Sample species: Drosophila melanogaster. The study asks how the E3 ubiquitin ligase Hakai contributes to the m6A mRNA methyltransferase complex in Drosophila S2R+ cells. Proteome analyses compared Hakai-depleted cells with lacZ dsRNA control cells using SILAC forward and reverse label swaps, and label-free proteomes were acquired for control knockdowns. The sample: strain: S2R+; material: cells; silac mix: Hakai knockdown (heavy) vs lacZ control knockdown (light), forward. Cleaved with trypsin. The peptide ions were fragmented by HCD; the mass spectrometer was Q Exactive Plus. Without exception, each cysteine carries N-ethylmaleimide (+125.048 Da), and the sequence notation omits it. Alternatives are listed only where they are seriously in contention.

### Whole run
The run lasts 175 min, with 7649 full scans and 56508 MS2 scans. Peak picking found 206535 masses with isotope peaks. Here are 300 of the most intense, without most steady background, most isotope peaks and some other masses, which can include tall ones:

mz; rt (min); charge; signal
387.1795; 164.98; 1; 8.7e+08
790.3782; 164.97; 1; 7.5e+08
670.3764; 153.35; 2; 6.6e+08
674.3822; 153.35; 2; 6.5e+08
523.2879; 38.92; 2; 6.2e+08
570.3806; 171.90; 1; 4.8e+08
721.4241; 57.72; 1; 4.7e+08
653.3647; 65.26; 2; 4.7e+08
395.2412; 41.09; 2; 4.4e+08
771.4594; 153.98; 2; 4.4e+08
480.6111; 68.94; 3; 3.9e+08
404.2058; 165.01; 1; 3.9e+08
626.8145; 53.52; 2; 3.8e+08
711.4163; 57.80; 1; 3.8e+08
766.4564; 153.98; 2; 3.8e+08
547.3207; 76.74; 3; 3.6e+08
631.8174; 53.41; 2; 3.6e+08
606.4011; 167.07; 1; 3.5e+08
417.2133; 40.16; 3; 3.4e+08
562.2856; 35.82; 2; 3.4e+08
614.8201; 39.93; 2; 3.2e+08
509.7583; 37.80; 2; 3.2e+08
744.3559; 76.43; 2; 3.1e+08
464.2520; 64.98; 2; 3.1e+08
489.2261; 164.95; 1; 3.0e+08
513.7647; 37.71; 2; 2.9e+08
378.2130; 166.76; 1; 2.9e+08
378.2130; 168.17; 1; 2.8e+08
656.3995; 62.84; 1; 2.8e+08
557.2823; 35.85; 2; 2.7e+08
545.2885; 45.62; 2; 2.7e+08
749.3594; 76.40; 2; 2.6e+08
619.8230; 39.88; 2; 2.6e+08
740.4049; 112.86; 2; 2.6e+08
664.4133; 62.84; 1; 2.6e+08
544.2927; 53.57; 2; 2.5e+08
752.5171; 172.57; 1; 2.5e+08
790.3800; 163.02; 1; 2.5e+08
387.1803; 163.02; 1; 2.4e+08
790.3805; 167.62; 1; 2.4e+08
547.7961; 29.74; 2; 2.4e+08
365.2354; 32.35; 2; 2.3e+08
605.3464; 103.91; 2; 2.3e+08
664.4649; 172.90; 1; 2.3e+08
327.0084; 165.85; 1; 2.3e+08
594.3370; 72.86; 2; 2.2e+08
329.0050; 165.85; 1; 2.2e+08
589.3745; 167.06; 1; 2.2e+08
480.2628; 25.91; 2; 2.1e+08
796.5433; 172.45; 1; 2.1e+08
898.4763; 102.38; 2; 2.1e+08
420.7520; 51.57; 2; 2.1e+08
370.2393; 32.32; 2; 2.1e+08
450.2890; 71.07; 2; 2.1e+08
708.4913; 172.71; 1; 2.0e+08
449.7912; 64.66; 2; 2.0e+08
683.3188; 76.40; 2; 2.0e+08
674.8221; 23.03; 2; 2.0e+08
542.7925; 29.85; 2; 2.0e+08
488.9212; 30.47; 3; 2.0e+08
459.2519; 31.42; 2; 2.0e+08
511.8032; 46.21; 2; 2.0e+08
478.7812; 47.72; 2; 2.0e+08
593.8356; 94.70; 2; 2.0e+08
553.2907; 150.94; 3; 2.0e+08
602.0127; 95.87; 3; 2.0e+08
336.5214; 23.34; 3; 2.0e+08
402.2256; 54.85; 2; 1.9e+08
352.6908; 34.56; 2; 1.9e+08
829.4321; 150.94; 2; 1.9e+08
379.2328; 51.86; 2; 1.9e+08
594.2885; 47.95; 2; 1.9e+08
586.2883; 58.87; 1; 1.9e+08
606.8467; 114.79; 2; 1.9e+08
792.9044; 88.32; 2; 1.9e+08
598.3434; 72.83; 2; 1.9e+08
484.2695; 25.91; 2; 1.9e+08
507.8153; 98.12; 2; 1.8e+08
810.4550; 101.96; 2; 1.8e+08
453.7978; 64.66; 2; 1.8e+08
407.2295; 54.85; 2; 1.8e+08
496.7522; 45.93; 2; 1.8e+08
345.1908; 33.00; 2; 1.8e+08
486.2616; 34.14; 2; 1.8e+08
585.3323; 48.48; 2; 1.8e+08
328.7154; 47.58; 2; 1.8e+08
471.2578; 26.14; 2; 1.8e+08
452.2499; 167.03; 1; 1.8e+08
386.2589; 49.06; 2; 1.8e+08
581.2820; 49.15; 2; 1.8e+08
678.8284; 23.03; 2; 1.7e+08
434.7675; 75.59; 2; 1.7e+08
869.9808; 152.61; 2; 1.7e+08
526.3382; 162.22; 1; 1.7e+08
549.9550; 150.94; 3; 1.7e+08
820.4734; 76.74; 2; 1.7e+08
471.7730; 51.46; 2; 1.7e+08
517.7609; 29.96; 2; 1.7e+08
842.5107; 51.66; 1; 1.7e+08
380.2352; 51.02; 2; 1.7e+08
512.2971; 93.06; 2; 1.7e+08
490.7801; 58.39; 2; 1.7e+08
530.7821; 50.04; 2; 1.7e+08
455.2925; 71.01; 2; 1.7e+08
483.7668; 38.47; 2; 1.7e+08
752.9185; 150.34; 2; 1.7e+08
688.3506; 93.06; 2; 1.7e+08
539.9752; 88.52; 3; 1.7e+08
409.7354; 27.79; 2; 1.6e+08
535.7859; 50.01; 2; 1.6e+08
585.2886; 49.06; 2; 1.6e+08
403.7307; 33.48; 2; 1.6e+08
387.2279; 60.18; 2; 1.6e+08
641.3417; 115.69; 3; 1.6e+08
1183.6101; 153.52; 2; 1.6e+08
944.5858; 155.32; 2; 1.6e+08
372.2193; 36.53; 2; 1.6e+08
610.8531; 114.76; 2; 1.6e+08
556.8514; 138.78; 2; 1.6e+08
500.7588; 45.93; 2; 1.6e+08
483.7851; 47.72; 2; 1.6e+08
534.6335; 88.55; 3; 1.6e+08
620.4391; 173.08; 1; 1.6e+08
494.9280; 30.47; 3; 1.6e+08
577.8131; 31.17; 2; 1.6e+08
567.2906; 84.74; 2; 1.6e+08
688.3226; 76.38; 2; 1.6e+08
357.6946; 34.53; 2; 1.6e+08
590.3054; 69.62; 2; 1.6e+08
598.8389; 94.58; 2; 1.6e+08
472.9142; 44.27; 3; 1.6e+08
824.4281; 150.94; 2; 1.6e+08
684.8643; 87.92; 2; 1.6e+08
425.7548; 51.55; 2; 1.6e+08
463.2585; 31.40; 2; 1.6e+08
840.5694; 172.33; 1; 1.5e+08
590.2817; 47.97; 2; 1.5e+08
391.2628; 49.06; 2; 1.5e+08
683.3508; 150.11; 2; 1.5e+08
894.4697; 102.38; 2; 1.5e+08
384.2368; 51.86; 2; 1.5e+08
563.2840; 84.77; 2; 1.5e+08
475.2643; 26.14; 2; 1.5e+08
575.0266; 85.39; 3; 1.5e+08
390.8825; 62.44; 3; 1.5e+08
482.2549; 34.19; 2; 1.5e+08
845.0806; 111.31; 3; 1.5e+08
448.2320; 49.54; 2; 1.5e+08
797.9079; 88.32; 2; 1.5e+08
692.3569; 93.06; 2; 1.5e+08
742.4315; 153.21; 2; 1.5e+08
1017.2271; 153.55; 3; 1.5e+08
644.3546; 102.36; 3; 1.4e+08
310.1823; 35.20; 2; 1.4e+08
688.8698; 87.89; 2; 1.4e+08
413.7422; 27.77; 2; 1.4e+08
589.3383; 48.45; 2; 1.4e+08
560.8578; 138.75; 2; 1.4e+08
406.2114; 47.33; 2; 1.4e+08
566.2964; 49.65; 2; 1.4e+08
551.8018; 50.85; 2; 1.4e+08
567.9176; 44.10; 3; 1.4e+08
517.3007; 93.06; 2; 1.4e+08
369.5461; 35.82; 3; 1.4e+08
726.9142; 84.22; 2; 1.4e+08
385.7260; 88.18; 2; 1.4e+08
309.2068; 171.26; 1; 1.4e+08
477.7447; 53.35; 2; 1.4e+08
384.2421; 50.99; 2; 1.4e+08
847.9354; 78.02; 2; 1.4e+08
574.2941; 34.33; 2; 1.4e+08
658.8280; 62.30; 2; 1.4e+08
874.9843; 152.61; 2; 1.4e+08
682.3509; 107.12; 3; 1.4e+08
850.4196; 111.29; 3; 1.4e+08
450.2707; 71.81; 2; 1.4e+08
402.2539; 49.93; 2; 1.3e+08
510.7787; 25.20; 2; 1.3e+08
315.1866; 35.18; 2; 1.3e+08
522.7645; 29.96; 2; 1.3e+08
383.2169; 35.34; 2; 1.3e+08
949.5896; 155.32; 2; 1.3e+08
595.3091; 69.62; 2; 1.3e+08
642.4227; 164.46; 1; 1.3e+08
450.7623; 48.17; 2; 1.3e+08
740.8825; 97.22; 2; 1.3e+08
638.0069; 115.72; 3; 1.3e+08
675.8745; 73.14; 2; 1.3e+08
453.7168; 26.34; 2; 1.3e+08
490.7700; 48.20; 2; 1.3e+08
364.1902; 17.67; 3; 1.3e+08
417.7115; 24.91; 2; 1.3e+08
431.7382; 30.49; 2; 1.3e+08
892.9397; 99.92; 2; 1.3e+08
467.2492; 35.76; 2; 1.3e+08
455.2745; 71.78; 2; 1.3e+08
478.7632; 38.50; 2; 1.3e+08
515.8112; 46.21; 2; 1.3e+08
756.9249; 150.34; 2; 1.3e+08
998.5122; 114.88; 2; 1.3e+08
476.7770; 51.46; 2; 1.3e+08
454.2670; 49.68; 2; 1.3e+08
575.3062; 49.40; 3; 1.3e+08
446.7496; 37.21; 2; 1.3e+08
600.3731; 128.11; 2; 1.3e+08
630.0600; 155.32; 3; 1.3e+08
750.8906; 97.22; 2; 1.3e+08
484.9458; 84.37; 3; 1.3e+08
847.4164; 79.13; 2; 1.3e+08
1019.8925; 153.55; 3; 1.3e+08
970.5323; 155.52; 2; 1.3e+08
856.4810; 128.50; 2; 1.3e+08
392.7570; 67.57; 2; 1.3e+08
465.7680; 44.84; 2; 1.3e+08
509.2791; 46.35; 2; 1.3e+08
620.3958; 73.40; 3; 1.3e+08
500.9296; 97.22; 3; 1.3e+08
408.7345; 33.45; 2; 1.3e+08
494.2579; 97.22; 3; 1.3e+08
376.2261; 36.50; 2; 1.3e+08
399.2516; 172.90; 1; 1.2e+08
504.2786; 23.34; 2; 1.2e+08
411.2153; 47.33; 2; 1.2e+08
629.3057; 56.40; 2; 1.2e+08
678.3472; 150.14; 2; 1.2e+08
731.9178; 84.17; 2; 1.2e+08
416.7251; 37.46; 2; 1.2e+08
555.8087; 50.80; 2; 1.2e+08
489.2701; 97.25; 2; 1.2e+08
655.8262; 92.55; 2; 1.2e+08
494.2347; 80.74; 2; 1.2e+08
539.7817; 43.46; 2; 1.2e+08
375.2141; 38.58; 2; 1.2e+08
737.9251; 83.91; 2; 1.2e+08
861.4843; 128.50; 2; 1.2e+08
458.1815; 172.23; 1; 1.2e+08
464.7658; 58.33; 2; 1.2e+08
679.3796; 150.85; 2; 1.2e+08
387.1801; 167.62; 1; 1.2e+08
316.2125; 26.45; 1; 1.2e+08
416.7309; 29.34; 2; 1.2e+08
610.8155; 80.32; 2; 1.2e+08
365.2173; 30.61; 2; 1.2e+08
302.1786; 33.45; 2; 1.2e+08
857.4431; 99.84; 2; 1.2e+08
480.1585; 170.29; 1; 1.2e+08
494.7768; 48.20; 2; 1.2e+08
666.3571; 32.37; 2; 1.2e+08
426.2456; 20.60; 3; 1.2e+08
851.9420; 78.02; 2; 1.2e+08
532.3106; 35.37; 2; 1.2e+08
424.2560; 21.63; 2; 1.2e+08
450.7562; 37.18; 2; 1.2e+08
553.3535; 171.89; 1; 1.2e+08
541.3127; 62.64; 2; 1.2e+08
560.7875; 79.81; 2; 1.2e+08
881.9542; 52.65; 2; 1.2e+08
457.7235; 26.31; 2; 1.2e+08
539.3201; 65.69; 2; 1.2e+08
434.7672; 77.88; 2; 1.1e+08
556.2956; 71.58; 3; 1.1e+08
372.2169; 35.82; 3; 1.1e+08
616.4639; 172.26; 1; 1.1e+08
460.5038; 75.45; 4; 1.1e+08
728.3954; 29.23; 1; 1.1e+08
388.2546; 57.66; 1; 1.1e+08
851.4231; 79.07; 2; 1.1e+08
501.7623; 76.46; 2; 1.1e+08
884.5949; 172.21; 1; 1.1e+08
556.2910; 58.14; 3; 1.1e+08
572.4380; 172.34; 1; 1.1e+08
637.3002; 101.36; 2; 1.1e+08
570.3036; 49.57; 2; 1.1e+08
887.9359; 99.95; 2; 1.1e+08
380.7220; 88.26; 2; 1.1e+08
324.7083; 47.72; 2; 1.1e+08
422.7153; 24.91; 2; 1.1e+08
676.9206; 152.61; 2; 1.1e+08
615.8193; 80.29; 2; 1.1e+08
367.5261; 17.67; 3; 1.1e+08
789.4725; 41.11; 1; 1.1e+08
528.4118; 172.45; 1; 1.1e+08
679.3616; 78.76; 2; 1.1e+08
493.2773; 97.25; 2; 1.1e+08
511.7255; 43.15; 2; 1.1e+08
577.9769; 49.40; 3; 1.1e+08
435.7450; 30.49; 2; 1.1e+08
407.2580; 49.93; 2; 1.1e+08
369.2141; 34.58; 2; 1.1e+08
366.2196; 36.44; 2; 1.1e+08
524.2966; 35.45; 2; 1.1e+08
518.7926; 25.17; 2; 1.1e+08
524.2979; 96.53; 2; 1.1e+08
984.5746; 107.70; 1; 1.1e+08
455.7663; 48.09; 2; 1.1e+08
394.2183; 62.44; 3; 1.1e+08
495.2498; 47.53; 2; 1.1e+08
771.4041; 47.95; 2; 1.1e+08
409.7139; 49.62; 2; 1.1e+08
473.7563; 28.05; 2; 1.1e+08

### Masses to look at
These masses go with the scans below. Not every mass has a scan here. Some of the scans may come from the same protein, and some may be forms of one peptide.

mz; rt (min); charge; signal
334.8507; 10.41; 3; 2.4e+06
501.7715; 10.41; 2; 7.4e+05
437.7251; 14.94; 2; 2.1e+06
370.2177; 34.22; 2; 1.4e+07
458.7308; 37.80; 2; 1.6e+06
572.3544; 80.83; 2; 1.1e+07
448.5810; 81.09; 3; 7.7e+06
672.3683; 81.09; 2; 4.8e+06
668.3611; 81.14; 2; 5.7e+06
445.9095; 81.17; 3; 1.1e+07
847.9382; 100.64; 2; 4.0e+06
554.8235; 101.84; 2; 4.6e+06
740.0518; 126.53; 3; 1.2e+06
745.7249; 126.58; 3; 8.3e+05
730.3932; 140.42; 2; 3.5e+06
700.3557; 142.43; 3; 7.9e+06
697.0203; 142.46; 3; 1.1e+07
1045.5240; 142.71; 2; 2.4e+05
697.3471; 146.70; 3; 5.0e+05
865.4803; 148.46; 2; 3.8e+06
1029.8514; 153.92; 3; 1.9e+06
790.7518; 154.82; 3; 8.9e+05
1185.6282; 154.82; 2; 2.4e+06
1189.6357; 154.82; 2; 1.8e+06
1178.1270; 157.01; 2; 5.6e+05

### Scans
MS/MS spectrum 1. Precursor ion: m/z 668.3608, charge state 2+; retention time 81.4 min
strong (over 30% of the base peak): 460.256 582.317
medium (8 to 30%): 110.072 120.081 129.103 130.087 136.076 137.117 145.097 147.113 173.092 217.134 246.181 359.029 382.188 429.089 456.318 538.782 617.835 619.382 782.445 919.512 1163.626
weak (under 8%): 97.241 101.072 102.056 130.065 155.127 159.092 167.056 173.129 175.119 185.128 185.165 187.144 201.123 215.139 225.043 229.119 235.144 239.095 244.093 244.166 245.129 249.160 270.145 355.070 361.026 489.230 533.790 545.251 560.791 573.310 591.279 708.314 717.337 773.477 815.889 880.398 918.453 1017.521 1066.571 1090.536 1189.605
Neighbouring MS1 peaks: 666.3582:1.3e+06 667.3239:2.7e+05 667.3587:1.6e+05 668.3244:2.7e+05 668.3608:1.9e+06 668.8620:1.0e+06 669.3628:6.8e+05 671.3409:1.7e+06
Shortlist:
* TAPFHYYPLVK (prob. 99%)
Protein: LD38433p (Dmel\CG5112, Q9VBQ5)
Assigned peaks:
147.113  y1
246.181  y2
456.318  y4
619.382  y5
782.445  y6
919.512  y7
460.256  y7 2+
1066.571  y8
533.790  y8 2+
1163.626  y9
582.317  y9 2+
617.835  y10 2+
173.092  b2
270.145  b3
717.337  b6
880.398  b7
489.230  b8 2+
1090.536  b9
1189.605  b10
129.103  y1-H2O
130.087  y1-NH3
145.097  a2
217.134  internal PF-CO
245.129  internal PF
382.188  internal PFH
545.251  internal PFHY
708.314  internal PFHYY
110.072  imm(H)
120.081  imm(F)
136.076  imm(Y)

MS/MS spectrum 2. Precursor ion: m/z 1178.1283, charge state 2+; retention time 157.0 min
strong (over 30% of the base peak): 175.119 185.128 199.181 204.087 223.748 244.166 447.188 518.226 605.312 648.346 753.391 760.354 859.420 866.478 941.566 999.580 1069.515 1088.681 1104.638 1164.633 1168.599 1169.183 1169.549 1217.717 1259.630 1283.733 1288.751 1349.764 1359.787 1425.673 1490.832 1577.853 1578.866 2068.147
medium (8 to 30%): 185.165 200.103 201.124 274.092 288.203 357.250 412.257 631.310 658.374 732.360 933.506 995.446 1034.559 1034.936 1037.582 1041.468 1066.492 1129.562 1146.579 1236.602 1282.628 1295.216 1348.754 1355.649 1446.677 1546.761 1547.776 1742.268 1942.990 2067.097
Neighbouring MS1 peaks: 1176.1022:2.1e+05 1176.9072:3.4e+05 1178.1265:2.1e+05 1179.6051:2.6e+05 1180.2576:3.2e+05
Shortlist:
* ILGQSDYSMAAIYGLIDSVLPK as its M+1 isotope (prob. 99%)
Protein: LD38433p (Dmel\CG5112, Q9VBQ5)
Assigned peaks:
244.166  y2
357.250  y3
658.374  y6
941.566  y9
1104.638  y10
1217.717  y11
1288.751  y12
1359.787  y13
1490.832  y14
1577.853  y15
1942.990  y18
412.257  b4
995.446  b9
1066.492  b10
760.354  b7-NH3
199.181  a2
1168.599  precursor-H2O 2+
1578.866  y15 M+1

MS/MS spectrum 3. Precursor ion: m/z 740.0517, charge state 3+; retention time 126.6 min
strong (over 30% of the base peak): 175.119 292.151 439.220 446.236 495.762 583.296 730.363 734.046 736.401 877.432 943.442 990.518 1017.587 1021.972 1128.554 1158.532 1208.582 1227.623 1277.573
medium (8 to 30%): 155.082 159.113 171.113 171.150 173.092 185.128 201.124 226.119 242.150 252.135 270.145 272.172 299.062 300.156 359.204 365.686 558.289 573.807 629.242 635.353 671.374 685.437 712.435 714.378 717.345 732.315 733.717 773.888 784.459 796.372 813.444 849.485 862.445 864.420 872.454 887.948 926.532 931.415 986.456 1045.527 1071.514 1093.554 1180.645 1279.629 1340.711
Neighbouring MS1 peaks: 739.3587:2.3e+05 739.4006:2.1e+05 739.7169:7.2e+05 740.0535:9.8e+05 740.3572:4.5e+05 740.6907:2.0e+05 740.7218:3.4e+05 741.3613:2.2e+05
Shortlist:
* KSVQDLLGDDGVLFFHSSPR as its M+1 isotope (prob. 99%)
Protein: LD38433p (Dmel\CG5112, Q9VBQ5)
Assigned peaks:
175.119  y1
272.172  y2
359.204  y3
446.236  y4
583.296  y5
292.151  y5 2+
730.363  y6
365.686  y6 2+
877.432  y7
439.220  y7 2+
990.518  y8
495.762  y8 2+
573.807  y10 2+
717.345  y13 2+
773.888  y14 2+
887.948  y16 2+
558.289  b5
671.374  b6
784.459  b7
1128.554  b11
1227.623  b12
1340.711  b13
733.717  precursor-H2O 3+
734.046  precursor-NH3 3+
171.113  internal LG

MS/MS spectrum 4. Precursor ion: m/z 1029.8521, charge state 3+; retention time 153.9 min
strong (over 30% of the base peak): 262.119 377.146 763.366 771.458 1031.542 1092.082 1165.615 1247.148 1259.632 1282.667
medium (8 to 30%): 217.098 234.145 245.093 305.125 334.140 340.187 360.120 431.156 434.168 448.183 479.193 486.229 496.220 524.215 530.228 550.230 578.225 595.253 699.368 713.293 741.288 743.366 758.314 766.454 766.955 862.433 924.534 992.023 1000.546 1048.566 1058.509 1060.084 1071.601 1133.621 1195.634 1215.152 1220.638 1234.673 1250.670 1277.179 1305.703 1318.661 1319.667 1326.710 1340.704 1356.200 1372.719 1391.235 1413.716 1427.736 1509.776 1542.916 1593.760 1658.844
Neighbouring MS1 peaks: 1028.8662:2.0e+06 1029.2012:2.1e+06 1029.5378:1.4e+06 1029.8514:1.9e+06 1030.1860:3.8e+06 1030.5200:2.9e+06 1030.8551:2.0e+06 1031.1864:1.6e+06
Shortlist:
* FNDFAYFSLFNVLHLPATQVPM[Oxidation]GLDSK (prob. 99%)
Protein: LD38433p (Dmel\CG5112, Q9VBQ5)
Assigned peaks:
234.145  y2
763.366  y7
862.433  y8
1259.632  y12
1372.719  y13
1509.776  y14
992.023  y18 2+
1048.566  y19 2+
1092.082  y20 2+
1165.615  y21 2+
1247.148  y22 2+
1282.667  y23 2+
1356.200  y24 2+
1413.716  y25 2+
262.119  b2
377.146  b3
524.215  b4
595.253  b5
758.314  b6
699.368  y7-CH4SO
1195.634  y12-CH4SO
1060.084  y20-CH4SO 2+
1133.621  y21-CH4SO 2+
1215.152  y22-CH4SO 2+
1250.670  y23-CH4SO 2+
245.093  b2-NH3
360.120  b3-NH3
578.225  b5-NH3
741.288  b6-NH3
496.220  a4
334.140  internal DFA
448.183  internal NDFA
530.228  internal PM[Oxidation]GLD

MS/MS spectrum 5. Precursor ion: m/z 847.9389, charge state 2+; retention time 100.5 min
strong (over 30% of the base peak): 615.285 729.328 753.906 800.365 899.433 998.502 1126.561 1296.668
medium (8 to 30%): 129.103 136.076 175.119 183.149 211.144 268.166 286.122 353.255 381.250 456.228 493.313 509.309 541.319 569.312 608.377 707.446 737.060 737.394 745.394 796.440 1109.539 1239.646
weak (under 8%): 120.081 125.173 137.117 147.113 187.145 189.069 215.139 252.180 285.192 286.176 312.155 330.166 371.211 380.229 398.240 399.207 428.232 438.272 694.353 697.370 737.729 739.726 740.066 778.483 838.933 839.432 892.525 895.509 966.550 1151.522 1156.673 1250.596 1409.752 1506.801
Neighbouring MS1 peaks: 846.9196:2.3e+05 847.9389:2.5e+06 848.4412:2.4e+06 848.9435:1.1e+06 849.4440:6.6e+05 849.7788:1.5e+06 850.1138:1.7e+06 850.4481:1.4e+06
Shortlist:
* GMPLGIQVVANPNNDR (prob. 99%)
Protein: LD38433p (Dmel\CG5112, Q9VBQ5)
Assigned peaks:
175.119  y1
615.285  y5
729.328  y6
800.365  y7
899.433  y8
998.502  y9
1126.561  y10
1239.646  y11
1296.668  y12
1409.752  y13
1506.801  y14
753.906  y14 2+
189.069  b2
286.122  b3
399.207  b4
456.228  b5
569.312  b6
697.370  b7
796.440  b8
895.509  b9
966.550  b10
1109.539  y10-NH3
745.394  y14-NH3 2+
371.211  a4
428.232  a5
541.319  a6
838.933  precursor-H2O 2+
183.149  internal PL-CO
211.144  internal PL
268.166  internal PLG
381.250  internal PLGI
398.240  internal GIQV
509.309  internal PLGIQ
608.377  internal PLGIQV
839.432  precursor-H2O 2+ M+1

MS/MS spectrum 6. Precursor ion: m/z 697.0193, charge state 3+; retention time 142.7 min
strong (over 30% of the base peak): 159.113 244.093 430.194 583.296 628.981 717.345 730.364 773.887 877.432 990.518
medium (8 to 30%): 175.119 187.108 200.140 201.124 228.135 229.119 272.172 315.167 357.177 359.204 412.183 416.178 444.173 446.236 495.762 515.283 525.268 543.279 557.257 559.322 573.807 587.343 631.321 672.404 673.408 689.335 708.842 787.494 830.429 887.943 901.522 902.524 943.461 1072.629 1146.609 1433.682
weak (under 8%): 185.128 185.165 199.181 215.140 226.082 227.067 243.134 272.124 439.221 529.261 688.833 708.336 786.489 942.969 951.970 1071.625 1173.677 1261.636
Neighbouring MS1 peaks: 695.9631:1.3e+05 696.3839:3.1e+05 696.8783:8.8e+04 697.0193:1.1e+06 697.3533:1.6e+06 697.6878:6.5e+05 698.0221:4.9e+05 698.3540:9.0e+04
Shortlist:
* SVQDLLGDDGVLFFHSSPR (prob. 99%)
Protein: LD38433p (Dmel\CG5112, Q9VBQ5)
Assigned peaks:
175.119  y1
272.172  y2
359.204  y3
446.236  y4
583.296  y5
730.364  y6
877.432  y7
439.221  y7 2+
990.518  y8
495.762  y8 2+
1146.609  y10
573.807  y10 2+
1261.636  y11
631.321  y11 2+
688.833  y12 2+
1433.682  y13
717.345  y13 2+
773.887  y14 2+
830.429  y15 2+
887.943  y16 2+
951.970  y17 2+
187.108  b2
315.167  b3
430.194  b4
543.279  b5
708.336  y13-H2O 2+
942.969  y17-H2O 2+
943.461  y17-NH3 2+
412.183  b4-H2O
525.268  b5-H2O
159.113  a2
515.283  a5
200.140  internal VQ-CO
201.124  internal DL-CO
228.135  internal VQ
229.119  internal DL
244.093  internal QD
272.124  internal DGV
357.177  internal QDL
689.335  y12 2+ M+1
708.842  y13-H2O 2+ M+1

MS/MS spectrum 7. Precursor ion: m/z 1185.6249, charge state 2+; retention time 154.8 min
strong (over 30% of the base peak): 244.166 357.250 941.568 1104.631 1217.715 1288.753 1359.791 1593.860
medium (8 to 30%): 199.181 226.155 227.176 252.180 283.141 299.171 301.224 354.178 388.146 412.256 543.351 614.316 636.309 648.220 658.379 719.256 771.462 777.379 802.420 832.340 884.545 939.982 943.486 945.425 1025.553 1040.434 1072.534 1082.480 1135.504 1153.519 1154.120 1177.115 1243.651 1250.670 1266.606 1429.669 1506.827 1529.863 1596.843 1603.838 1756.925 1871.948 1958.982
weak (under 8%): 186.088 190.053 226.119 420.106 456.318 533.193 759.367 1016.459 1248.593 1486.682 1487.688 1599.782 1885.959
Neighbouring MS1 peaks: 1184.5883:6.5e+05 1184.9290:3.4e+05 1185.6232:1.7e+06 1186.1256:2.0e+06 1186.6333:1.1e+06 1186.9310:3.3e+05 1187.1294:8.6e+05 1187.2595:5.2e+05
Shortlist:
* ILGQSDYSM[Oxidation]AAIYGLIDSVLPK (prob. 99%)
Protein: LD38433p (Dmel\CG5112, Q9VBQ5)
Assigned peaks:
244.166  y2
357.250  y3
456.318  y4
543.351  y5
658.379  y6
771.462  y7
884.545  y8
941.568  y9
1104.631  y10
1217.715  y11
1288.753  y12
1359.791  y13
1506.827  y14
1593.860  y15
1756.925  y16
1871.948  y17
1958.982  y18
1072.534  y20 2+
227.176  b2
412.256  b4
614.316  b6
777.379  b7
1082.480  b10
1153.519  b11
1266.606  b12
1429.669  b13
1486.682  b14
1599.782  b15
226.155  y2-H2O
1529.863  y15-CH4SO
759.367  b7-H2O
1135.504  b11-H2O
1248.593  b12-H2O
199.181  a2
1177.115  precursor-NH3 2+
186.088  internal GQ
299.171  internal LGQ
388.146  internal GQSD
1487.688  b14 M+1

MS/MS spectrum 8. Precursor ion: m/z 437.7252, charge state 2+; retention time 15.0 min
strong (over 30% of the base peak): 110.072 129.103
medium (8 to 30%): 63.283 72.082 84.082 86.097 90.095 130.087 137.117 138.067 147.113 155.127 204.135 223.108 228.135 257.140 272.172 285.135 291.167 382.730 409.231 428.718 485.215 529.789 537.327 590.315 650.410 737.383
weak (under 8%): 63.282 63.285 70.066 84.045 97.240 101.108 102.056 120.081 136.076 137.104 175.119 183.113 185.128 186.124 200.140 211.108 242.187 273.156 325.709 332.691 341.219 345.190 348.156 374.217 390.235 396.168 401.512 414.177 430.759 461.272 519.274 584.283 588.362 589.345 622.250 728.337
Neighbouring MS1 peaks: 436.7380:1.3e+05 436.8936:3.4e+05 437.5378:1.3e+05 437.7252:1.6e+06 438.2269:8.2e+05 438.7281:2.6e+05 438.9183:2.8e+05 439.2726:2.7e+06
Shortlist:
* HFEAVSGK (prob. 99%)
Protein: LD38433p (Dmel\CG5112, Q9VBQ5)
Assigned peaks:
147.113  y1
204.135  y2
291.167  y3
390.235  y4
461.272  y5
590.315  y6
737.383  y7
285.135  b2
414.177  b3
485.215  b4
584.283  b5
728.337  b7
129.103  y1-H2O
130.087  y1-NH3
186.124  y2-H2O
273.156  y3-H2O
396.168  b3-H2O
257.140  a2
428.718  precursor-H2O 2+
348.156  internal FEA
72.082  imm(V)
84.045  imm(E-H2O)
84.082  imm(K-NH3)
101.108  imm(K)
102.056  imm(E)
110.072  imm(H)
120.081  imm(F)

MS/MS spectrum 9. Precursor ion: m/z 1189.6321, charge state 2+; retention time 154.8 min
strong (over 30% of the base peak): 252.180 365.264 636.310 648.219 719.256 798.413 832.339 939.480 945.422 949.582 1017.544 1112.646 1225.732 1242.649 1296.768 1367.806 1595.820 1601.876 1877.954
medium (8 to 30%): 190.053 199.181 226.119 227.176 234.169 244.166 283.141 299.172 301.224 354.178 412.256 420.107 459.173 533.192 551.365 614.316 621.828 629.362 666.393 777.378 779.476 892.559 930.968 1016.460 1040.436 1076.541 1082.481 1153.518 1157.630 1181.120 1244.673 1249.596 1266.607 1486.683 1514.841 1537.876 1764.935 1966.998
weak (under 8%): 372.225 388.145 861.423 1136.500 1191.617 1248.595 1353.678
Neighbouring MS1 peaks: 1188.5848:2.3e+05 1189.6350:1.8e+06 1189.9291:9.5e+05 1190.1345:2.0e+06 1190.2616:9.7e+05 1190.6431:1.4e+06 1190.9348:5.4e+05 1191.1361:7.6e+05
Compared with scan 7, this peptide measures about 8.01 Da heavier. Shared peaks include scan 7's b2, b4, b6, b7, b10, b11, b12 and b14. Moved by the same mass: scan 7's y2 to 252.180, y3 to 365.264, y5 to 551.365, y6 to 666.393, y7 to 779.476.
Shortlist:
* ILGQSDYSM[Oxidation]AAIYGLIDSVLPK[Label:13C(6)15N(2)] (prob. 99%)
Protein: LD38433p (Dmel\CG5112, Q9VBQ5)
Assigned peaks:
252.180  y2
365.264  y3
551.365  y5
666.393  y6
779.476  y7
892.559  y8
949.582  y9
1112.646  y10
1225.732  y11
1296.768  y12
1367.806  y13
1514.841  y14
1601.876  y15
1764.935  y16
1966.998  y18
1076.541  y20 2+
227.176  b2
412.256  b4
614.316  b6
777.378  b7
1082.481  b10
1153.518  b11
1266.607  b12
1486.683  b14
234.169  y2-H2O
1537.876  y15-CH4SO
1136.500  b11-NH3
1248.595  b12-H2O
199.181  a2
1157.630  precursor-CH4SO 2+
1181.120  precursor-NH3 2+
299.172  internal LGQ
388.145  internal GQSD
1249.596  b12-H2O M+1

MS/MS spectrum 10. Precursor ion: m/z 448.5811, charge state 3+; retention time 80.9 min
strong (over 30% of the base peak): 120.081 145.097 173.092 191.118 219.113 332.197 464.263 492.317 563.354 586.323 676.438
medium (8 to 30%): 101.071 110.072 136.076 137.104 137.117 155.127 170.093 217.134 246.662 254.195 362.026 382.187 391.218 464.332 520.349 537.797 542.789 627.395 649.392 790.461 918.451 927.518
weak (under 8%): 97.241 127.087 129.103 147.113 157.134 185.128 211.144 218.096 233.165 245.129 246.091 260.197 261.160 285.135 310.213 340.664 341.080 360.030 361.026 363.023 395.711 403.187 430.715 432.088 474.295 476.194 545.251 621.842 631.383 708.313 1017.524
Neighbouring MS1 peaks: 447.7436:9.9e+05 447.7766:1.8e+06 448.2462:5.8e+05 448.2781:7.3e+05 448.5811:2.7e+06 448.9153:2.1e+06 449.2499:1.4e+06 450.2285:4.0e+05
Relative to scan 1, this peptide measures about 8.01 Da heavier. Recurring here: scan 1's b2. Moved by the same mass: scan 1's y1 to 155.127, y2 to 254.195, y4 to 464.332, y5 to 627.395, y6 to 790.461.
Shortlist:
* TAPFHYYPLVK[Label:13C(6)15N(2)] (prob. 99%)
Protein: LD38433p (Dmel\CG5112, Q9VBQ5)
Assigned peaks:
155.127  y1
254.195  y2
464.332  y4
627.395  y5
790.461  y6
927.518  y7
464.263  y7 2+
537.797  y8 2+
586.323  y9 2+
391.218  y9 3+
621.842  y10 2+
173.092  b2
137.117  y1-H2O
145.097  a2
211.144  internal PL
217.134  internal PF-CO
245.129  internal PF
285.135  internal FH
310.213  internal PLV
382.187  internal PFH
545.251  internal PFHY
708.313  internal PFHYY
110.072  imm(H)
120.081  imm(F)
136.076  imm(Y)

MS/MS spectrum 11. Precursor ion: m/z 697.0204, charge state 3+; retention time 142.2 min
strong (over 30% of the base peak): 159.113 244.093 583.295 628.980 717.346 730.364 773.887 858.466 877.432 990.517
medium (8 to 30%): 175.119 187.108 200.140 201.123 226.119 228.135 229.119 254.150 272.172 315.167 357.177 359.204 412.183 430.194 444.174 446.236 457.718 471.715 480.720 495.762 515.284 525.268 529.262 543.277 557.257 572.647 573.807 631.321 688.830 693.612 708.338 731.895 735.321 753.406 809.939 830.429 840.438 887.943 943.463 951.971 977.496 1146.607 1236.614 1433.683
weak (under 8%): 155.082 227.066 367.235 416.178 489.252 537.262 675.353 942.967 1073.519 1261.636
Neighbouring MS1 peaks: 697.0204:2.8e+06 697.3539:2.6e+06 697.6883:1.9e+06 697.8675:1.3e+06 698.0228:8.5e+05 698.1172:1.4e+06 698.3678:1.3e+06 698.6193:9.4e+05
The same precursor as scan 6 and at about the same time. Recurring here: scan 6's y11 2+, y12 2+, y13, y13 2+, y14 2+, y15 2+, y16 2+ and y17 2+.
Shortlist:
* SVQDLLGDDGVLFFHSSPR (prob. 99%)
Protein: LD38433p (Dmel\CG5112, Q9VBQ5)
Assigned peaks:
175.119  y1
272.172  y2
359.204  y3
446.236  y4
583.295  y5
730.364  y6
877.432  y7
990.517  y8
495.762  y8 2+
1146.607  y10
573.807  y10 2+
1261.636  y11
631.321  y11 2+
688.830  y12 2+
1433.683  y13
717.346  y13 2+
773.887  y14 2+
830.429  y15 2+
887.943  y16 2+
951.971  y17 2+
187.108  b2
315.167  b3
430.194  b4
543.277  b5
708.338  y13-H2O 2+
942.967  y17-H2O 2+
943.463  y17-NH3 2+
412.183  b4-H2O
525.268  b5-H2O
159.113  a2
515.284  a5
200.140  internal VQ-CO
201.123  internal DL-CO
228.135  internal VQ
229.119  internal DL
244.093  internal QD
357.177  internal QDL

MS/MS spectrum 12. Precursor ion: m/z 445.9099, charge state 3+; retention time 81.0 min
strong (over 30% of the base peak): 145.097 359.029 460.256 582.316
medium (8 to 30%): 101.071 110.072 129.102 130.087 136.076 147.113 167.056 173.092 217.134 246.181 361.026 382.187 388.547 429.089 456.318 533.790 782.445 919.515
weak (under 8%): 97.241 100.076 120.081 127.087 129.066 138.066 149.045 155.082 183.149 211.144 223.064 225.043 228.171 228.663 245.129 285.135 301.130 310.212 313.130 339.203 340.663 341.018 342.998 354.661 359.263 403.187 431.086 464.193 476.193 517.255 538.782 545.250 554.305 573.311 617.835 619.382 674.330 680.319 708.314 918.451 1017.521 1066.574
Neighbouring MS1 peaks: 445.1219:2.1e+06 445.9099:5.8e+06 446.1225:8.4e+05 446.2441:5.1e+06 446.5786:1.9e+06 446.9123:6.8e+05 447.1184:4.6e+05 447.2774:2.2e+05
The same neutral mass as scan 1, at another charge and at about the same time. Recurring here: that scan's y4, y5, y6, y7 2+, y8, y8 2+, y9 2+ and y10 2+.
Shortlist:
* TAPFHYYPLVK (prob. 99%)
Protein: LD38433p (Dmel\CG5112, Q9VBQ5)
Assigned peaks:
147.113  y1
246.181  y2
359.263  y3
456.318  y4
228.663  y4 2+
619.382  y5
782.445  y6
460.256  y7 2+
1066.574  y8
533.790  y8 2+
582.316  y9 2+
388.547  y9 3+
617.835  y10 2+
173.092  b2
129.102  y1-H2O
130.087  y1-NH3
228.171  y2-H2O
155.082  b2-H2O
145.097  a2
183.149  internal PL-CO
211.144  internal PL
217.134  internal PF-CO
245.129  internal PF
285.135  internal FH
301.130  internal HY
310.212  internal PLV
382.187  internal PFH
464.193  internal HYY
545.250  internal PFHY
708.314  internal PFHYY
110.072  imm(H)
120.081  imm(F)
136.076  imm(Y)

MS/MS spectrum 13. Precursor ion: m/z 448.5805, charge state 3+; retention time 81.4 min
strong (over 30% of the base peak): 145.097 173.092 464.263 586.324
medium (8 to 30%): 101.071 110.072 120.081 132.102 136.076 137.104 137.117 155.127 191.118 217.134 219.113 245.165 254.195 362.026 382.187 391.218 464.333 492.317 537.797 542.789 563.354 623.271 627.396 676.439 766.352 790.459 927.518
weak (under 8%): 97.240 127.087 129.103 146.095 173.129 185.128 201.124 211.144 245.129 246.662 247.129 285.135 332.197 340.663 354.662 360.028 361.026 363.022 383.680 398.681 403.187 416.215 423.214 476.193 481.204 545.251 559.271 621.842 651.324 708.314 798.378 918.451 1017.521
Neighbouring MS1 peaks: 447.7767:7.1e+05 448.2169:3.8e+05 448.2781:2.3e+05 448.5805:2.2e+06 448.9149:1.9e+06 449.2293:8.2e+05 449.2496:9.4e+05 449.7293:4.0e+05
The same precursor as scan 10 and at about the same time. Shared peaks include scan 10's y5, y6, y7, y7 2+, y8 2+, y9 2+, y9 3+ and y10 2+.
Shortlist:
* TAPFHYYPLVK[Label:13C(6)15N(2)] (prob. 99%)
Protein: LD38433p (Dmel\CG5112, Q9VBQ5)
Assigned peaks:
155.127  y1
254.195  y2
464.333  y4
627.396  y5
790.459  y6
927.518  y7
464.263  y7 2+
537.797  y8 2+
586.324  y9 2+
391.218  y9 3+
621.842  y10 2+
173.092  b2
137.117  y1-H2O
145.097  a2
211.144  internal PL
217.134  internal PF-CO
245.129  internal PF
285.135  internal FH
382.187  internal PFH
545.251  internal PFHY
708.314  internal PFHYY
110.072  imm(H)
120.081  imm(F)
136.076  imm(Y)

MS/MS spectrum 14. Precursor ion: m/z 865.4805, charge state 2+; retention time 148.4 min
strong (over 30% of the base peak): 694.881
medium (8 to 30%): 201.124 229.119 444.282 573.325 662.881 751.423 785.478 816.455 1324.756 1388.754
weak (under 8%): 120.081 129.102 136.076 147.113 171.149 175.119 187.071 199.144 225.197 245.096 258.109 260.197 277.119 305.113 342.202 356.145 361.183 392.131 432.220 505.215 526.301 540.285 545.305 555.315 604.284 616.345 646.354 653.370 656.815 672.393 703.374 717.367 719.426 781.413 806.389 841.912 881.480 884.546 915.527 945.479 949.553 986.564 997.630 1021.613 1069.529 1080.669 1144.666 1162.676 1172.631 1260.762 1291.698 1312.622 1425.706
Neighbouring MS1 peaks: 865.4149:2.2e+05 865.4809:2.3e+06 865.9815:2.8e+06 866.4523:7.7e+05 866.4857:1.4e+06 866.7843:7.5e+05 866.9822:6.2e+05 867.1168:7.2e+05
Shortlist:
* DLLPM[Oxidation]MQVLVEPSLK as its M+1 isotope (prob. 50%)
* DLLPMM[Oxidation]QVLVEPSLK as its M+1 isotope (prob. 40%)
Positional isomers that this scan does not fully resolve.
Protein: LD38433p (Dmel\CG5112, Q9VBQ5)
Assigned peaks (best match):
147.113  y1
260.197  y2
444.282  y4
573.325  y5
672.393  y6
785.478  y7
884.546  y8
229.119  b2
342.202  b3
129.102  y1-H2O
555.315  y5-H2O
201.124  a2

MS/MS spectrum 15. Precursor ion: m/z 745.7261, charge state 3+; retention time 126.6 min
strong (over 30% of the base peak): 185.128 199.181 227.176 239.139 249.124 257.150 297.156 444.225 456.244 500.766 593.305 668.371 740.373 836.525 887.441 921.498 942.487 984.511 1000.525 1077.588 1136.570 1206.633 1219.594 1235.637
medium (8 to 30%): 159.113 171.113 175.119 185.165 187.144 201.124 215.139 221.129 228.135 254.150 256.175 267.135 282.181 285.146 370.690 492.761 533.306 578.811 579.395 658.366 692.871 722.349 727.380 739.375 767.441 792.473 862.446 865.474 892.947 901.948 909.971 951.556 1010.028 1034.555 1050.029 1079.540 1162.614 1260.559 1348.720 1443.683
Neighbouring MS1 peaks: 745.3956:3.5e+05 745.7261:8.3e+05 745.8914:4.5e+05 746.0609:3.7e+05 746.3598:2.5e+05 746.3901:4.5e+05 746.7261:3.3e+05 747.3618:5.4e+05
Shortlist:
* K[Label:13C(6)15N(2)]SVQDLLGDDGVLFFHSSPR[Label:13C(6)15N(4)] (prob. 99%)
Protein: LD38433p (Dmel\CG5112, Q9VBQ5)
Assigned peaks:
185.128  y1
282.181  y2
456.244  y4
593.305  y5
297.156  y5 2+
740.373  y6
370.690  y6 2+
887.441  y7
444.225  y7 2+
1000.525  y8
500.766  y8 2+
578.811  y10 2+
1443.683  y13
722.349  y13 2+
892.947  y16 2+
1050.029  y19 2+
792.473  b7
1079.540  b10
1136.570  b11
1235.637  b12
1348.720  b13
171.113  internal LG
199.181  internal LL-CO
227.176  internal LL
228.135  internal VQ

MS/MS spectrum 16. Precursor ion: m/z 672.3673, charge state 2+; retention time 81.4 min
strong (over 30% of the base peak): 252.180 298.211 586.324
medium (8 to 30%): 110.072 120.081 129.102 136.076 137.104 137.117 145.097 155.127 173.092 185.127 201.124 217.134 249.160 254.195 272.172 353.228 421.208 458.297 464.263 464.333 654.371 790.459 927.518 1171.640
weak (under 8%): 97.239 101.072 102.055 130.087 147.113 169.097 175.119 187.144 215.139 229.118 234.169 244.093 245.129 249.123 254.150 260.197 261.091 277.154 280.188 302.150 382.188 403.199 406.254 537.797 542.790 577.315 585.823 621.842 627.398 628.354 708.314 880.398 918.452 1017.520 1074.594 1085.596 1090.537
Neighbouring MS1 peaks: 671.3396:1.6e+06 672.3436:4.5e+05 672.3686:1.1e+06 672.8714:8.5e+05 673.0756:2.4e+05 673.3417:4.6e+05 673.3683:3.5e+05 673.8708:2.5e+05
The same neutral mass as scan 13, at another charge and at about the same time. Recurring here: scan 13's y4, y5, y6, y7, y7 2+, y8 2+, y9 2+ and y10 2+.
Shortlist:
* TAPFHYYPLVK[Label:13C(6)15N(2)] (prob. 99%)
Protein: LD38433p (Dmel\CG5112, Q9VBQ5)
Assigned peaks:
155.127  y1
254.195  y2
464.333  y4
627.398  y5
790.459  y6
927.518  y7
464.263  y7 2+
1074.594  y8
537.797  y8 2+
1171.640  y9
586.324  y9 2+
621.842  y10 2+
173.092  b2
880.398  b7
1090.537  b9
137.117  y1-H2O
145.097  a2
382.188  internal PFH
708.314  internal PFHYY
110.072  imm(H)
120.081  imm(F)
136.076  imm(Y)

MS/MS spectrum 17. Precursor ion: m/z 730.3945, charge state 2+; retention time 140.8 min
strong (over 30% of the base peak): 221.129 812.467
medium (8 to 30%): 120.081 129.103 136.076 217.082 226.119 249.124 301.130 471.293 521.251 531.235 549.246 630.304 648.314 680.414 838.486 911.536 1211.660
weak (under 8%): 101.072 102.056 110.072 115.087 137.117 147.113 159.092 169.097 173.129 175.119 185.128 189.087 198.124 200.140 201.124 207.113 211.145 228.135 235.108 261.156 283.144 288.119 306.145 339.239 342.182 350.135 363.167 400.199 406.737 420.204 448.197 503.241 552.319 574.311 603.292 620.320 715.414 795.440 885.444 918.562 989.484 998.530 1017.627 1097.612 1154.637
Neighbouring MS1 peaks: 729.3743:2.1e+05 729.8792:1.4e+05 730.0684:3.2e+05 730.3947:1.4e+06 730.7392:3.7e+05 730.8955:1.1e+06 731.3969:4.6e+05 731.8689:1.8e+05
Shortlist:
* TFGGWVPPFPLKN (prob. 99%)
Protein: LD38433p (Dmel\CG5112, Q9VBQ5)
Assigned peaks:
261.156  y2
471.293  y4
715.414  y6
812.467  y7
406.737  y7 2+
911.536  y8
1097.612  y9
1154.637  y10
1211.660  y11
249.124  b2
306.145  b3
363.167  b4
549.246  b5
648.314  b6
989.484  b9
795.440  y7-NH3
531.235  b5-H2O
630.304  b6-H2O
221.129  a2
521.251  a5
620.320  a6
211.145  internal PL
301.130  internal GGW
339.239  internal PLK
342.182  internal PPF
400.199  internal GGWV
448.197  internal FGGW
552.319  internal PPFPL
680.414  internal PPFPLK
120.081  imm(F)
159.092  imm(W)

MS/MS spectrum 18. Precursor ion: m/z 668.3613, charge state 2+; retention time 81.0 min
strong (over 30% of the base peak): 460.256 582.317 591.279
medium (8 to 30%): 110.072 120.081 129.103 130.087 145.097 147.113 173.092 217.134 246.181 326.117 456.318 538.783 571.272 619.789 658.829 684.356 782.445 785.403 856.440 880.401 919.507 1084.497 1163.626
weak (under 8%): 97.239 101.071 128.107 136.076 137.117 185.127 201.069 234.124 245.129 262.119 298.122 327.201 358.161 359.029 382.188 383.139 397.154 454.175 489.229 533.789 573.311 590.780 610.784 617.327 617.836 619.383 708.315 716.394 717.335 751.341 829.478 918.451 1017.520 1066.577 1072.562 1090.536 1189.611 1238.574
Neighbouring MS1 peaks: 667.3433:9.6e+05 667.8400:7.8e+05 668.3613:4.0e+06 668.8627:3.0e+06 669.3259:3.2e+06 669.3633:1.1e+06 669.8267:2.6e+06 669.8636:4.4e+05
The same neutral mass as scan 12, in a different charge state and at about the same time. Shared peaks include that scan's y4, y5, y6, y7 2+, y8, y8 2+, y9 2+ and y10 2+.
Shortlist:
* TAPFHYYPLVK (prob. 99%)
Protein: LD38433p (Dmel\CG5112, Q9VBQ5)
Assigned peaks:
147.113  y1
246.181  y2
456.318  y4
619.383  y5
782.445  y6
919.507  y7
460.256  y7 2+
1066.577  y8
533.789  y8 2+
1163.626  y9
582.317  y9 2+
617.836  y10 2+
173.092  b2
717.335  b6
880.401  b7
489.229  b8 2+
1090.536  b9
1189.611  b10
129.103  y1-H2O
130.087  y1-NH3
145.097  a2
217.134  internal PF-CO
245.129  internal PF
382.188  internal PFH
708.315  internal PFHYY
110.072  imm(H)
120.081  imm(F)
136.076  imm(Y)

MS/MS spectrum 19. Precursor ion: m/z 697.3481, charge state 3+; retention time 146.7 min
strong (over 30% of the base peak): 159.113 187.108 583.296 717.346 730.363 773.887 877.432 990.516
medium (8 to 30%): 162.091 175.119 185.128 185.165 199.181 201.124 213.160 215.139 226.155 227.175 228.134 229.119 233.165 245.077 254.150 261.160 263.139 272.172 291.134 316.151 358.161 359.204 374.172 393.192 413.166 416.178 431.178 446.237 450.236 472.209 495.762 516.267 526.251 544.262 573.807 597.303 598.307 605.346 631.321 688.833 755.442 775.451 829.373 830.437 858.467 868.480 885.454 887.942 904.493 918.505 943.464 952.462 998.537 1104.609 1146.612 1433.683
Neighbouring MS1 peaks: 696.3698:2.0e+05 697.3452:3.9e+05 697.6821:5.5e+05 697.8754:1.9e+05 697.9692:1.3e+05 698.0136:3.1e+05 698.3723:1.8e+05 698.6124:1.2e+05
Relative to scan 11, the neutral mass is about 0.98 Da heavier. The peaks in common include that scan's y10 2+, y11 2+, y12 2+, y13, y13 2+, y14 2+, y15 2+ and y16 2+. Shifted by that mass, divided by the ion's charge: scan 11's b3 to 316.151, b4 to 431.178, b5 to 544.262, y17 2+ to 952.462.
Shortlist:
* SVQ[Deamidated]DLLGDDGVLFFHSSPR (prob. 99%)
Protein: LD38433p (Dmel\CG5112, Q9VBQ5)
Assigned peaks:
175.119  y1
272.172  y2
359.204  y3
446.237  y4
583.296  y5
730.363  y6
877.432  y7
990.516  y8
495.762  y8 2+
1146.612  y10
573.807  y10 2+
631.321  y11 2+
688.833  y12 2+
1433.683  y13
717.346  y13 2+
773.887  y14 2+
830.437  y15 2+
887.942  y16 2+
952.462  y17 2+
187.108  b2
316.151  b3
431.178  b4
544.262  b5
943.464  y17-H2O 2+
413.166  b4-H2O
526.251  b5-H2O
159.113  a2
516.267  a5
185.165  internal VL-CO
199.181  internal LL-CO
201.124  internal VQ[Deamidated]-CO
213.160  internal VL
227.175  internal LL
229.119  internal VQ[Deamidated]
233.165  internal LF-CO
245.077  internal Q[Deamidated]D
261.160  internal LF
358.161  internal Q[Deamidated]DL

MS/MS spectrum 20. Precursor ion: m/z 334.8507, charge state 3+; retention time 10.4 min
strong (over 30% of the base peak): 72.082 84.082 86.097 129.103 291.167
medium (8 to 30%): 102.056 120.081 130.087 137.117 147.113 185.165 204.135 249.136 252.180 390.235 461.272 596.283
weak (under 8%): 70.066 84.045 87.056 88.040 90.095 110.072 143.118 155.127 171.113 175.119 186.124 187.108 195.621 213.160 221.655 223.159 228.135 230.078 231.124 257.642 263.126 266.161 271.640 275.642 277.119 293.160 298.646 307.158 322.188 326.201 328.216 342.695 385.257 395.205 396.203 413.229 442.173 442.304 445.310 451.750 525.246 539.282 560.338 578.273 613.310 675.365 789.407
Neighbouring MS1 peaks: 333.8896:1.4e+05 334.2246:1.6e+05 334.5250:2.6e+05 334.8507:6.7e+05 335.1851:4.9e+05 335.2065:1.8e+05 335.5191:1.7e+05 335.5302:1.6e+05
Against scan 8, the neutral mass is about 128.09 Da heavier. Recurring here: that scan's y1, y2, y3, y4 and y5. Moved by the same mass: scan 8's b2 to 413.229 (b3 here), b4 to 613.310 (b5 here).
Shortlist:
* KHFEAVSGK (prob. 99%)
Protein: LD38433p (Dmel\CG5112, Q9VBQ5)
Assigned peaks:
147.113  y1
204.135  y2
291.167  y3
390.235  y4
195.621  y4 2+
461.272  y5
266.161  b2
413.229  b3
271.640  b4 2+
613.310  b5
307.158  b5 2+
129.103  y1-H2O
130.087  y1-NH3
186.124  y2-H2O
187.108  y2-NH3
249.136  b2-NH3
396.203  b3-NH3
525.246  b4-NH3
263.126  b4-NH3 2+
596.283  b5-NH3
298.646  b5-NH3 2+
143.118  internal AV-CO
171.113  internal AV
277.119  internal FE
72.082  imm(V)
84.045  imm(E-H2O)
84.082  imm(K-NH3)
102.056  imm(E)
110.072  imm(H)
120.081  imm(F)

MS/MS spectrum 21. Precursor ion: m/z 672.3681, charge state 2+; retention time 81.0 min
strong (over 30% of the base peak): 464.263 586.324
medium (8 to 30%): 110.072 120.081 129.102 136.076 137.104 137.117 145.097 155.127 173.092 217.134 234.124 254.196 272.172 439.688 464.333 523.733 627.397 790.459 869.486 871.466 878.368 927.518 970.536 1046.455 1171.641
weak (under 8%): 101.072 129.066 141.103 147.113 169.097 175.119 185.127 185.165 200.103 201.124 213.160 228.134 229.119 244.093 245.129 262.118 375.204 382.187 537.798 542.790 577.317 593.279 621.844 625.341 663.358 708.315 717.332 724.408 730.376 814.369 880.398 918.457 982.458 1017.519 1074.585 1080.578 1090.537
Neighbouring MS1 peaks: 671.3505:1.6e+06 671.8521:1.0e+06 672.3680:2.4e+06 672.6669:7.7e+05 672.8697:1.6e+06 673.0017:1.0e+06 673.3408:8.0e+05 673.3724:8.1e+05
The same neutral mass as scan 10, at another charge and at about the same time. The peaks in common include that scan's y4, y5, y6, y7, y7 2+, y8 2+, y9 2+ and y10 2+.
Shortlist:
* TAPFHYYPLVK[Label:13C(6)15N(2)] (prob. 99%)
Protein: LD38433p (Dmel\CG5112, Q9VBQ5)
Assigned peaks:
155.127  y1
254.196  y2
464.333  y4
627.397  y5
790.459  y6
927.518  y7
464.263  y7 2+
1074.585  y8
537.798  y8 2+
1171.641  y9
586.324  y9 2+
621.844  y10 2+
173.092  b2
717.332  b6
880.398  b7
1090.537  b9
137.117  y1-H2O
145.097  a2
663.358  precursor-H2O 2+
141.103  internal AP-CO
169.097  internal AP
185.165  internal LV-CO
213.160  internal LV
217.134  internal PF-CO
245.129  internal PF
382.187  internal PFH
708.315  internal PFHYY
110.072  imm(H)
120.081  imm(F)
136.076  imm(Y)

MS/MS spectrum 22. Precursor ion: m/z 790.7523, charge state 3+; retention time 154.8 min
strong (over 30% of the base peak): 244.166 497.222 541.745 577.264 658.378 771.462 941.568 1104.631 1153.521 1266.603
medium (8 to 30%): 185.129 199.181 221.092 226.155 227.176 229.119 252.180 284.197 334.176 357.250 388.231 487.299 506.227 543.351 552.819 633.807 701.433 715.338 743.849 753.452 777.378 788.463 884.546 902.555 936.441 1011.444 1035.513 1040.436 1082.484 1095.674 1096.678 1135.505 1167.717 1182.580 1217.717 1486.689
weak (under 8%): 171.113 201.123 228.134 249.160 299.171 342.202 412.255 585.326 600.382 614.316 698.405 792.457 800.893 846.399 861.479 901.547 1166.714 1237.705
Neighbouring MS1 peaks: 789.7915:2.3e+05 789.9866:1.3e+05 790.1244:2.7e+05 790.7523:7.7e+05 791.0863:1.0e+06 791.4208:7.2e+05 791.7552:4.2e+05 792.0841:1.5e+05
Same neutral mass as scan 7, at another charge and at about the same time. The peaks in common include that scan's y3, y5, y6, y7, y8, y9, y10 and y11.
Shortlist:
* ILGQSDYSM[Oxidation]AAIYGLIDSVLPK (prob. 99%)
Protein: LD38433p (Dmel\CG5112, Q9VBQ5)
Assigned peaks:
244.166  y2
357.250  y3
543.351  y5
658.378  y6
771.462  y7
884.546  y8
941.568  y9
1104.631  y10
552.819  y10 2+
1217.717  y11
227.176  b2
284.197  b3
412.255  b4
614.316  b6
777.378  b7
1011.444  b9
1082.484  b10
1153.521  b11
1266.603  b12
1486.689  b14
226.155  y2-H2O
753.452  y7-H2O
1035.513  y19-NH3 2+
846.399  b8-H2O
1135.505  b11-H2O
199.181  a2
171.113  internal LG
185.129  internal AI
201.123  internal ID-CO
221.092  internal YG
229.119  internal ID
299.171  internal LGQ
334.176  internal IYG
342.202  internal LID

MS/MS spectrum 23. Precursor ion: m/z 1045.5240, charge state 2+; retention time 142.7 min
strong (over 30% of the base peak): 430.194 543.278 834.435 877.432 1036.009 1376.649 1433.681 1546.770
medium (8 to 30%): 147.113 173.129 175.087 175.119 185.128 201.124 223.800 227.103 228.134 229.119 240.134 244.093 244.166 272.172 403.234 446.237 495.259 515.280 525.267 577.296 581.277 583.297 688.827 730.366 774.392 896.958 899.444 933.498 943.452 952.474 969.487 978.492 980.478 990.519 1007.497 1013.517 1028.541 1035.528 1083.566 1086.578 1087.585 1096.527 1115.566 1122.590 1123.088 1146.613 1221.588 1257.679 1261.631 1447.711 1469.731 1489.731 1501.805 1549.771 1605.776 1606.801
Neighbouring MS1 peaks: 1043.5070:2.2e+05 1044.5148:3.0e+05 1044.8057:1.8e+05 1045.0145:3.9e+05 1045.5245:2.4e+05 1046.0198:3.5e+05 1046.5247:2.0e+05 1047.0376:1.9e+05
Shortlist:
* SVQDLLGDDGVLFFHSSPR as its M+1 isotope (prob. 99%)
Protein: LD38433p (Dmel\CG5112, Q9VBQ5)
Assigned peaks:
175.119  y1
272.172  y2
446.237  y4
583.297  y5
730.366  y6
877.432  y7
990.519  y8
1146.613  y10
1261.631  y11
1433.681  y13
1546.770  y14
430.194  b4
543.278  b5
525.267  b5-H2O
1489.731  b14-NH3
515.280  a5
1036.009  precursor-H2O 2+
201.124  internal DL-CO
228.134  internal VQ
229.119  internal DL
244.093  internal QD

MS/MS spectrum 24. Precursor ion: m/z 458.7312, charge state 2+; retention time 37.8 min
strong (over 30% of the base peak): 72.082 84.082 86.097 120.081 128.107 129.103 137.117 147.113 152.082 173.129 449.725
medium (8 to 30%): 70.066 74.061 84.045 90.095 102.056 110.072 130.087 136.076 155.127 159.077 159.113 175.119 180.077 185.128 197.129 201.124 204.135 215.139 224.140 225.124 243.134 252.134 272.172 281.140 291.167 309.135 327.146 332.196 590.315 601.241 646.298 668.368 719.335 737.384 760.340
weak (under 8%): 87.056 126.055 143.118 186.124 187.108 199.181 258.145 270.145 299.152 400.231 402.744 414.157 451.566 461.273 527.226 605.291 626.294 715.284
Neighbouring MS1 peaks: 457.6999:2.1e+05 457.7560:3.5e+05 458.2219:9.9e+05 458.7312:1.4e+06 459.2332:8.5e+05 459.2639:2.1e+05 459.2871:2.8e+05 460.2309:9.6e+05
Relative to scan 8, this peptide measures about 42.01 Da heavier. Shared peaks include that scan's y1, y2, y3, y5, y6 and y7. Shifted by that mass: that scan's b2 to 327.146, b4 to 527.226, b5 to 626.294.
Shortlist:
* [Acetyl]-HFEAVSGK (prob. 90%)
Protein: LD38433p (Dmel\CG5112, Q9VBQ5)
Assigned peaks:
147.113  y1
204.135  y2
291.167  y3
461.273  y5
590.315  y6
737.384  y7
180.077  b1
327.146  b2
527.226  b4
626.294  b5
129.103  y1-H2O
130.087  y1-NH3
186.124  y2-H2O
187.108  y2-NH3
309.135  b2-H2O
152.082  a1
299.152  a2
449.725  precursor-H2O 2+
258.145  internal AVS
72.082  imm(V)
84.045  imm(E-H2O)
84.082  imm(K-NH3)
102.056  imm(E)
110.072  imm(H)
120.081  imm(F)

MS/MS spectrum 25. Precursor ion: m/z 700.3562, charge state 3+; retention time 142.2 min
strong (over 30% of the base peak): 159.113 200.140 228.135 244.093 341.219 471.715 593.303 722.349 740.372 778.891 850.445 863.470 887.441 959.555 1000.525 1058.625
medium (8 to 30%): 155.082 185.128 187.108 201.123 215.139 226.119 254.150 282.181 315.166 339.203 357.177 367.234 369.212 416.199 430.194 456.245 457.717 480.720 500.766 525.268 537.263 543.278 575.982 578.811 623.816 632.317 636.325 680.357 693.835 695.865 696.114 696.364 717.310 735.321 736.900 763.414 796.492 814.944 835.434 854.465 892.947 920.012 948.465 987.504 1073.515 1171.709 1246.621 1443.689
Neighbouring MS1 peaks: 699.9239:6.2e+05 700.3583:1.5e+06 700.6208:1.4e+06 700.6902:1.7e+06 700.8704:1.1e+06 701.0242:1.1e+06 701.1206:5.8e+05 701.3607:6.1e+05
Compared with scan 11, this peptide measures about 10.01 Da heavier. Shared peaks include that scan's b2, b3, b4 and b5. Shifted by that mass: that scan's y1 to 185.128, y2 to 282.181, y3 to 369.212, y4 to 456.245, y5 to 593.303.
Shortlist:
* SVQDLLGDDGVLFFHSSPR[Label:13C(6)15N(4)] (prob. 99%)
Protein: LD38433p (Dmel\CG5112, Q9VBQ5)
Assigned peaks:
185.128  y1
282.181  y2
369.212  y3
456.245  y4
593.303  y5
740.372  y6
887.441  y7
1000.525  y8
500.766  y8 2+
578.811  y10 2+
636.325  y11 2+
693.835  y12 2+
1443.689  y13
722.349  y13 2+
778.891  y14 2+
835.434  y15 2+
892.947  y16 2+
187.108  b2
315.166  b3
430.194  b4
543.278  b5
948.465  y17-NH3 2+
525.268  b5-H2O
696.364  b7-NH3
159.113  a2
200.140  internal VQ-CO
228.135  internal VQ
244.093  internal QD
357.177  internal QDL

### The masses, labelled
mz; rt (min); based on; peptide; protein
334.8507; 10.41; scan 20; KHFEAVSGK; LD38433p (Q9VBQ5)
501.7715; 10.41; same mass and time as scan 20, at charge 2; KHFEAVSGK; LD38433p (Q9VBQ5)
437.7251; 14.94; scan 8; HFEAVSGK; LD38433p (Q9VBQ5)
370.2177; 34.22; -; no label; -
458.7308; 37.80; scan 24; [Acetyl]-HFEAVSGK; LD38433p (Q9VBQ5)
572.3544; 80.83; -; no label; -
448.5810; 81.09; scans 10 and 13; TAPFHYYPLVK[Label:13C(6)15N(2)]; LD38433p (Q9VBQ5)
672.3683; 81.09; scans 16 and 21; TAPFHYYPLVK[Label:13C(6)15N(2)]; LD38433p (Q9VBQ5)
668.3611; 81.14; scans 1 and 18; TAPFHYYPLVK; LD38433p (Q9VBQ5)
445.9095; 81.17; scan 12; TAPFHYYPLVK; LD38433p (Q9VBQ5)
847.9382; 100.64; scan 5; GMPLGIQVVANPNNDR; LD38433p (Q9VBQ5)
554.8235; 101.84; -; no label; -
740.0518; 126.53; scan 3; KSVQDLLGDDGVLFFHSSPR as its M+1 isotope; LD38433p (Q9VBQ5)
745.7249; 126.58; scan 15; K[Label:13C(6)15N(2)]SVQDLLGDDGVLFFHSSPR[Label:13C(6)15N(4)]; LD38433p (Q9VBQ5)
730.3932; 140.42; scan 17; TFGGWVPPFPLKN; LD38433p (Q9VBQ5)
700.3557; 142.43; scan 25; SVQDLLGDDGVLFFHSSPR[Label:13C(6)15N(4)]; LD38433p (Q9VBQ5)
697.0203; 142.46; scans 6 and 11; SVQDLLGDDGVLFFHSSPR; LD38433p (Q9VBQ5)
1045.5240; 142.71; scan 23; SVQDLLGDDGVLFFHSSPR as its M+1 isotope; LD38433p (Q9VBQ5)
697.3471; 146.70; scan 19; SVQ[Deamidated]DLLGDDGVLFFHSSPR; LD38433p (Q9VBQ5)
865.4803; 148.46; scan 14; DLLPM[Oxidation]MQVLVEPSLK as its M+1 isotope (site uncertain); LD38433p (Q9VBQ5)
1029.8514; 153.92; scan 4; FNDFAYFSLFNVLHLPATQVPM[Oxidation]GLDSK; LD38433p (Q9VBQ5)
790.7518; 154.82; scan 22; ILGQSDYSM[Oxidation]AAIYGLIDSVLPK; LD38433p (Q9VBQ5)
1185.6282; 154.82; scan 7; ILGQSDYSM[Oxidation]AAIYGLIDSVLPK; LD38433p (Q9VBQ5)
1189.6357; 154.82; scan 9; ILGQSDYSM[Oxidation]AAIYGLIDSVLPK[Label:13C(6)15N(2)]; LD38433p (Q9VBQ5)
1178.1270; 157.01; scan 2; ILGQSDYSMAAIYGLIDSVLPK as its M+1 isotope; LD38433p (Q9VBQ5)

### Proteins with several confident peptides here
- Scans 1, 2, 3, 4, 5, 6, 7, 8, 9, 10, 11, 12, 13, 14, 15, 16, 17, 18, 19, 20, 21, 22, 23, 24 and 25: 10 peptides of LD38433p (Dmel\CG5112, Q9VBQ5). These scans cover residues 277-291, 334-342, 390-411, 426-499 and 511-523 of its 523 residues.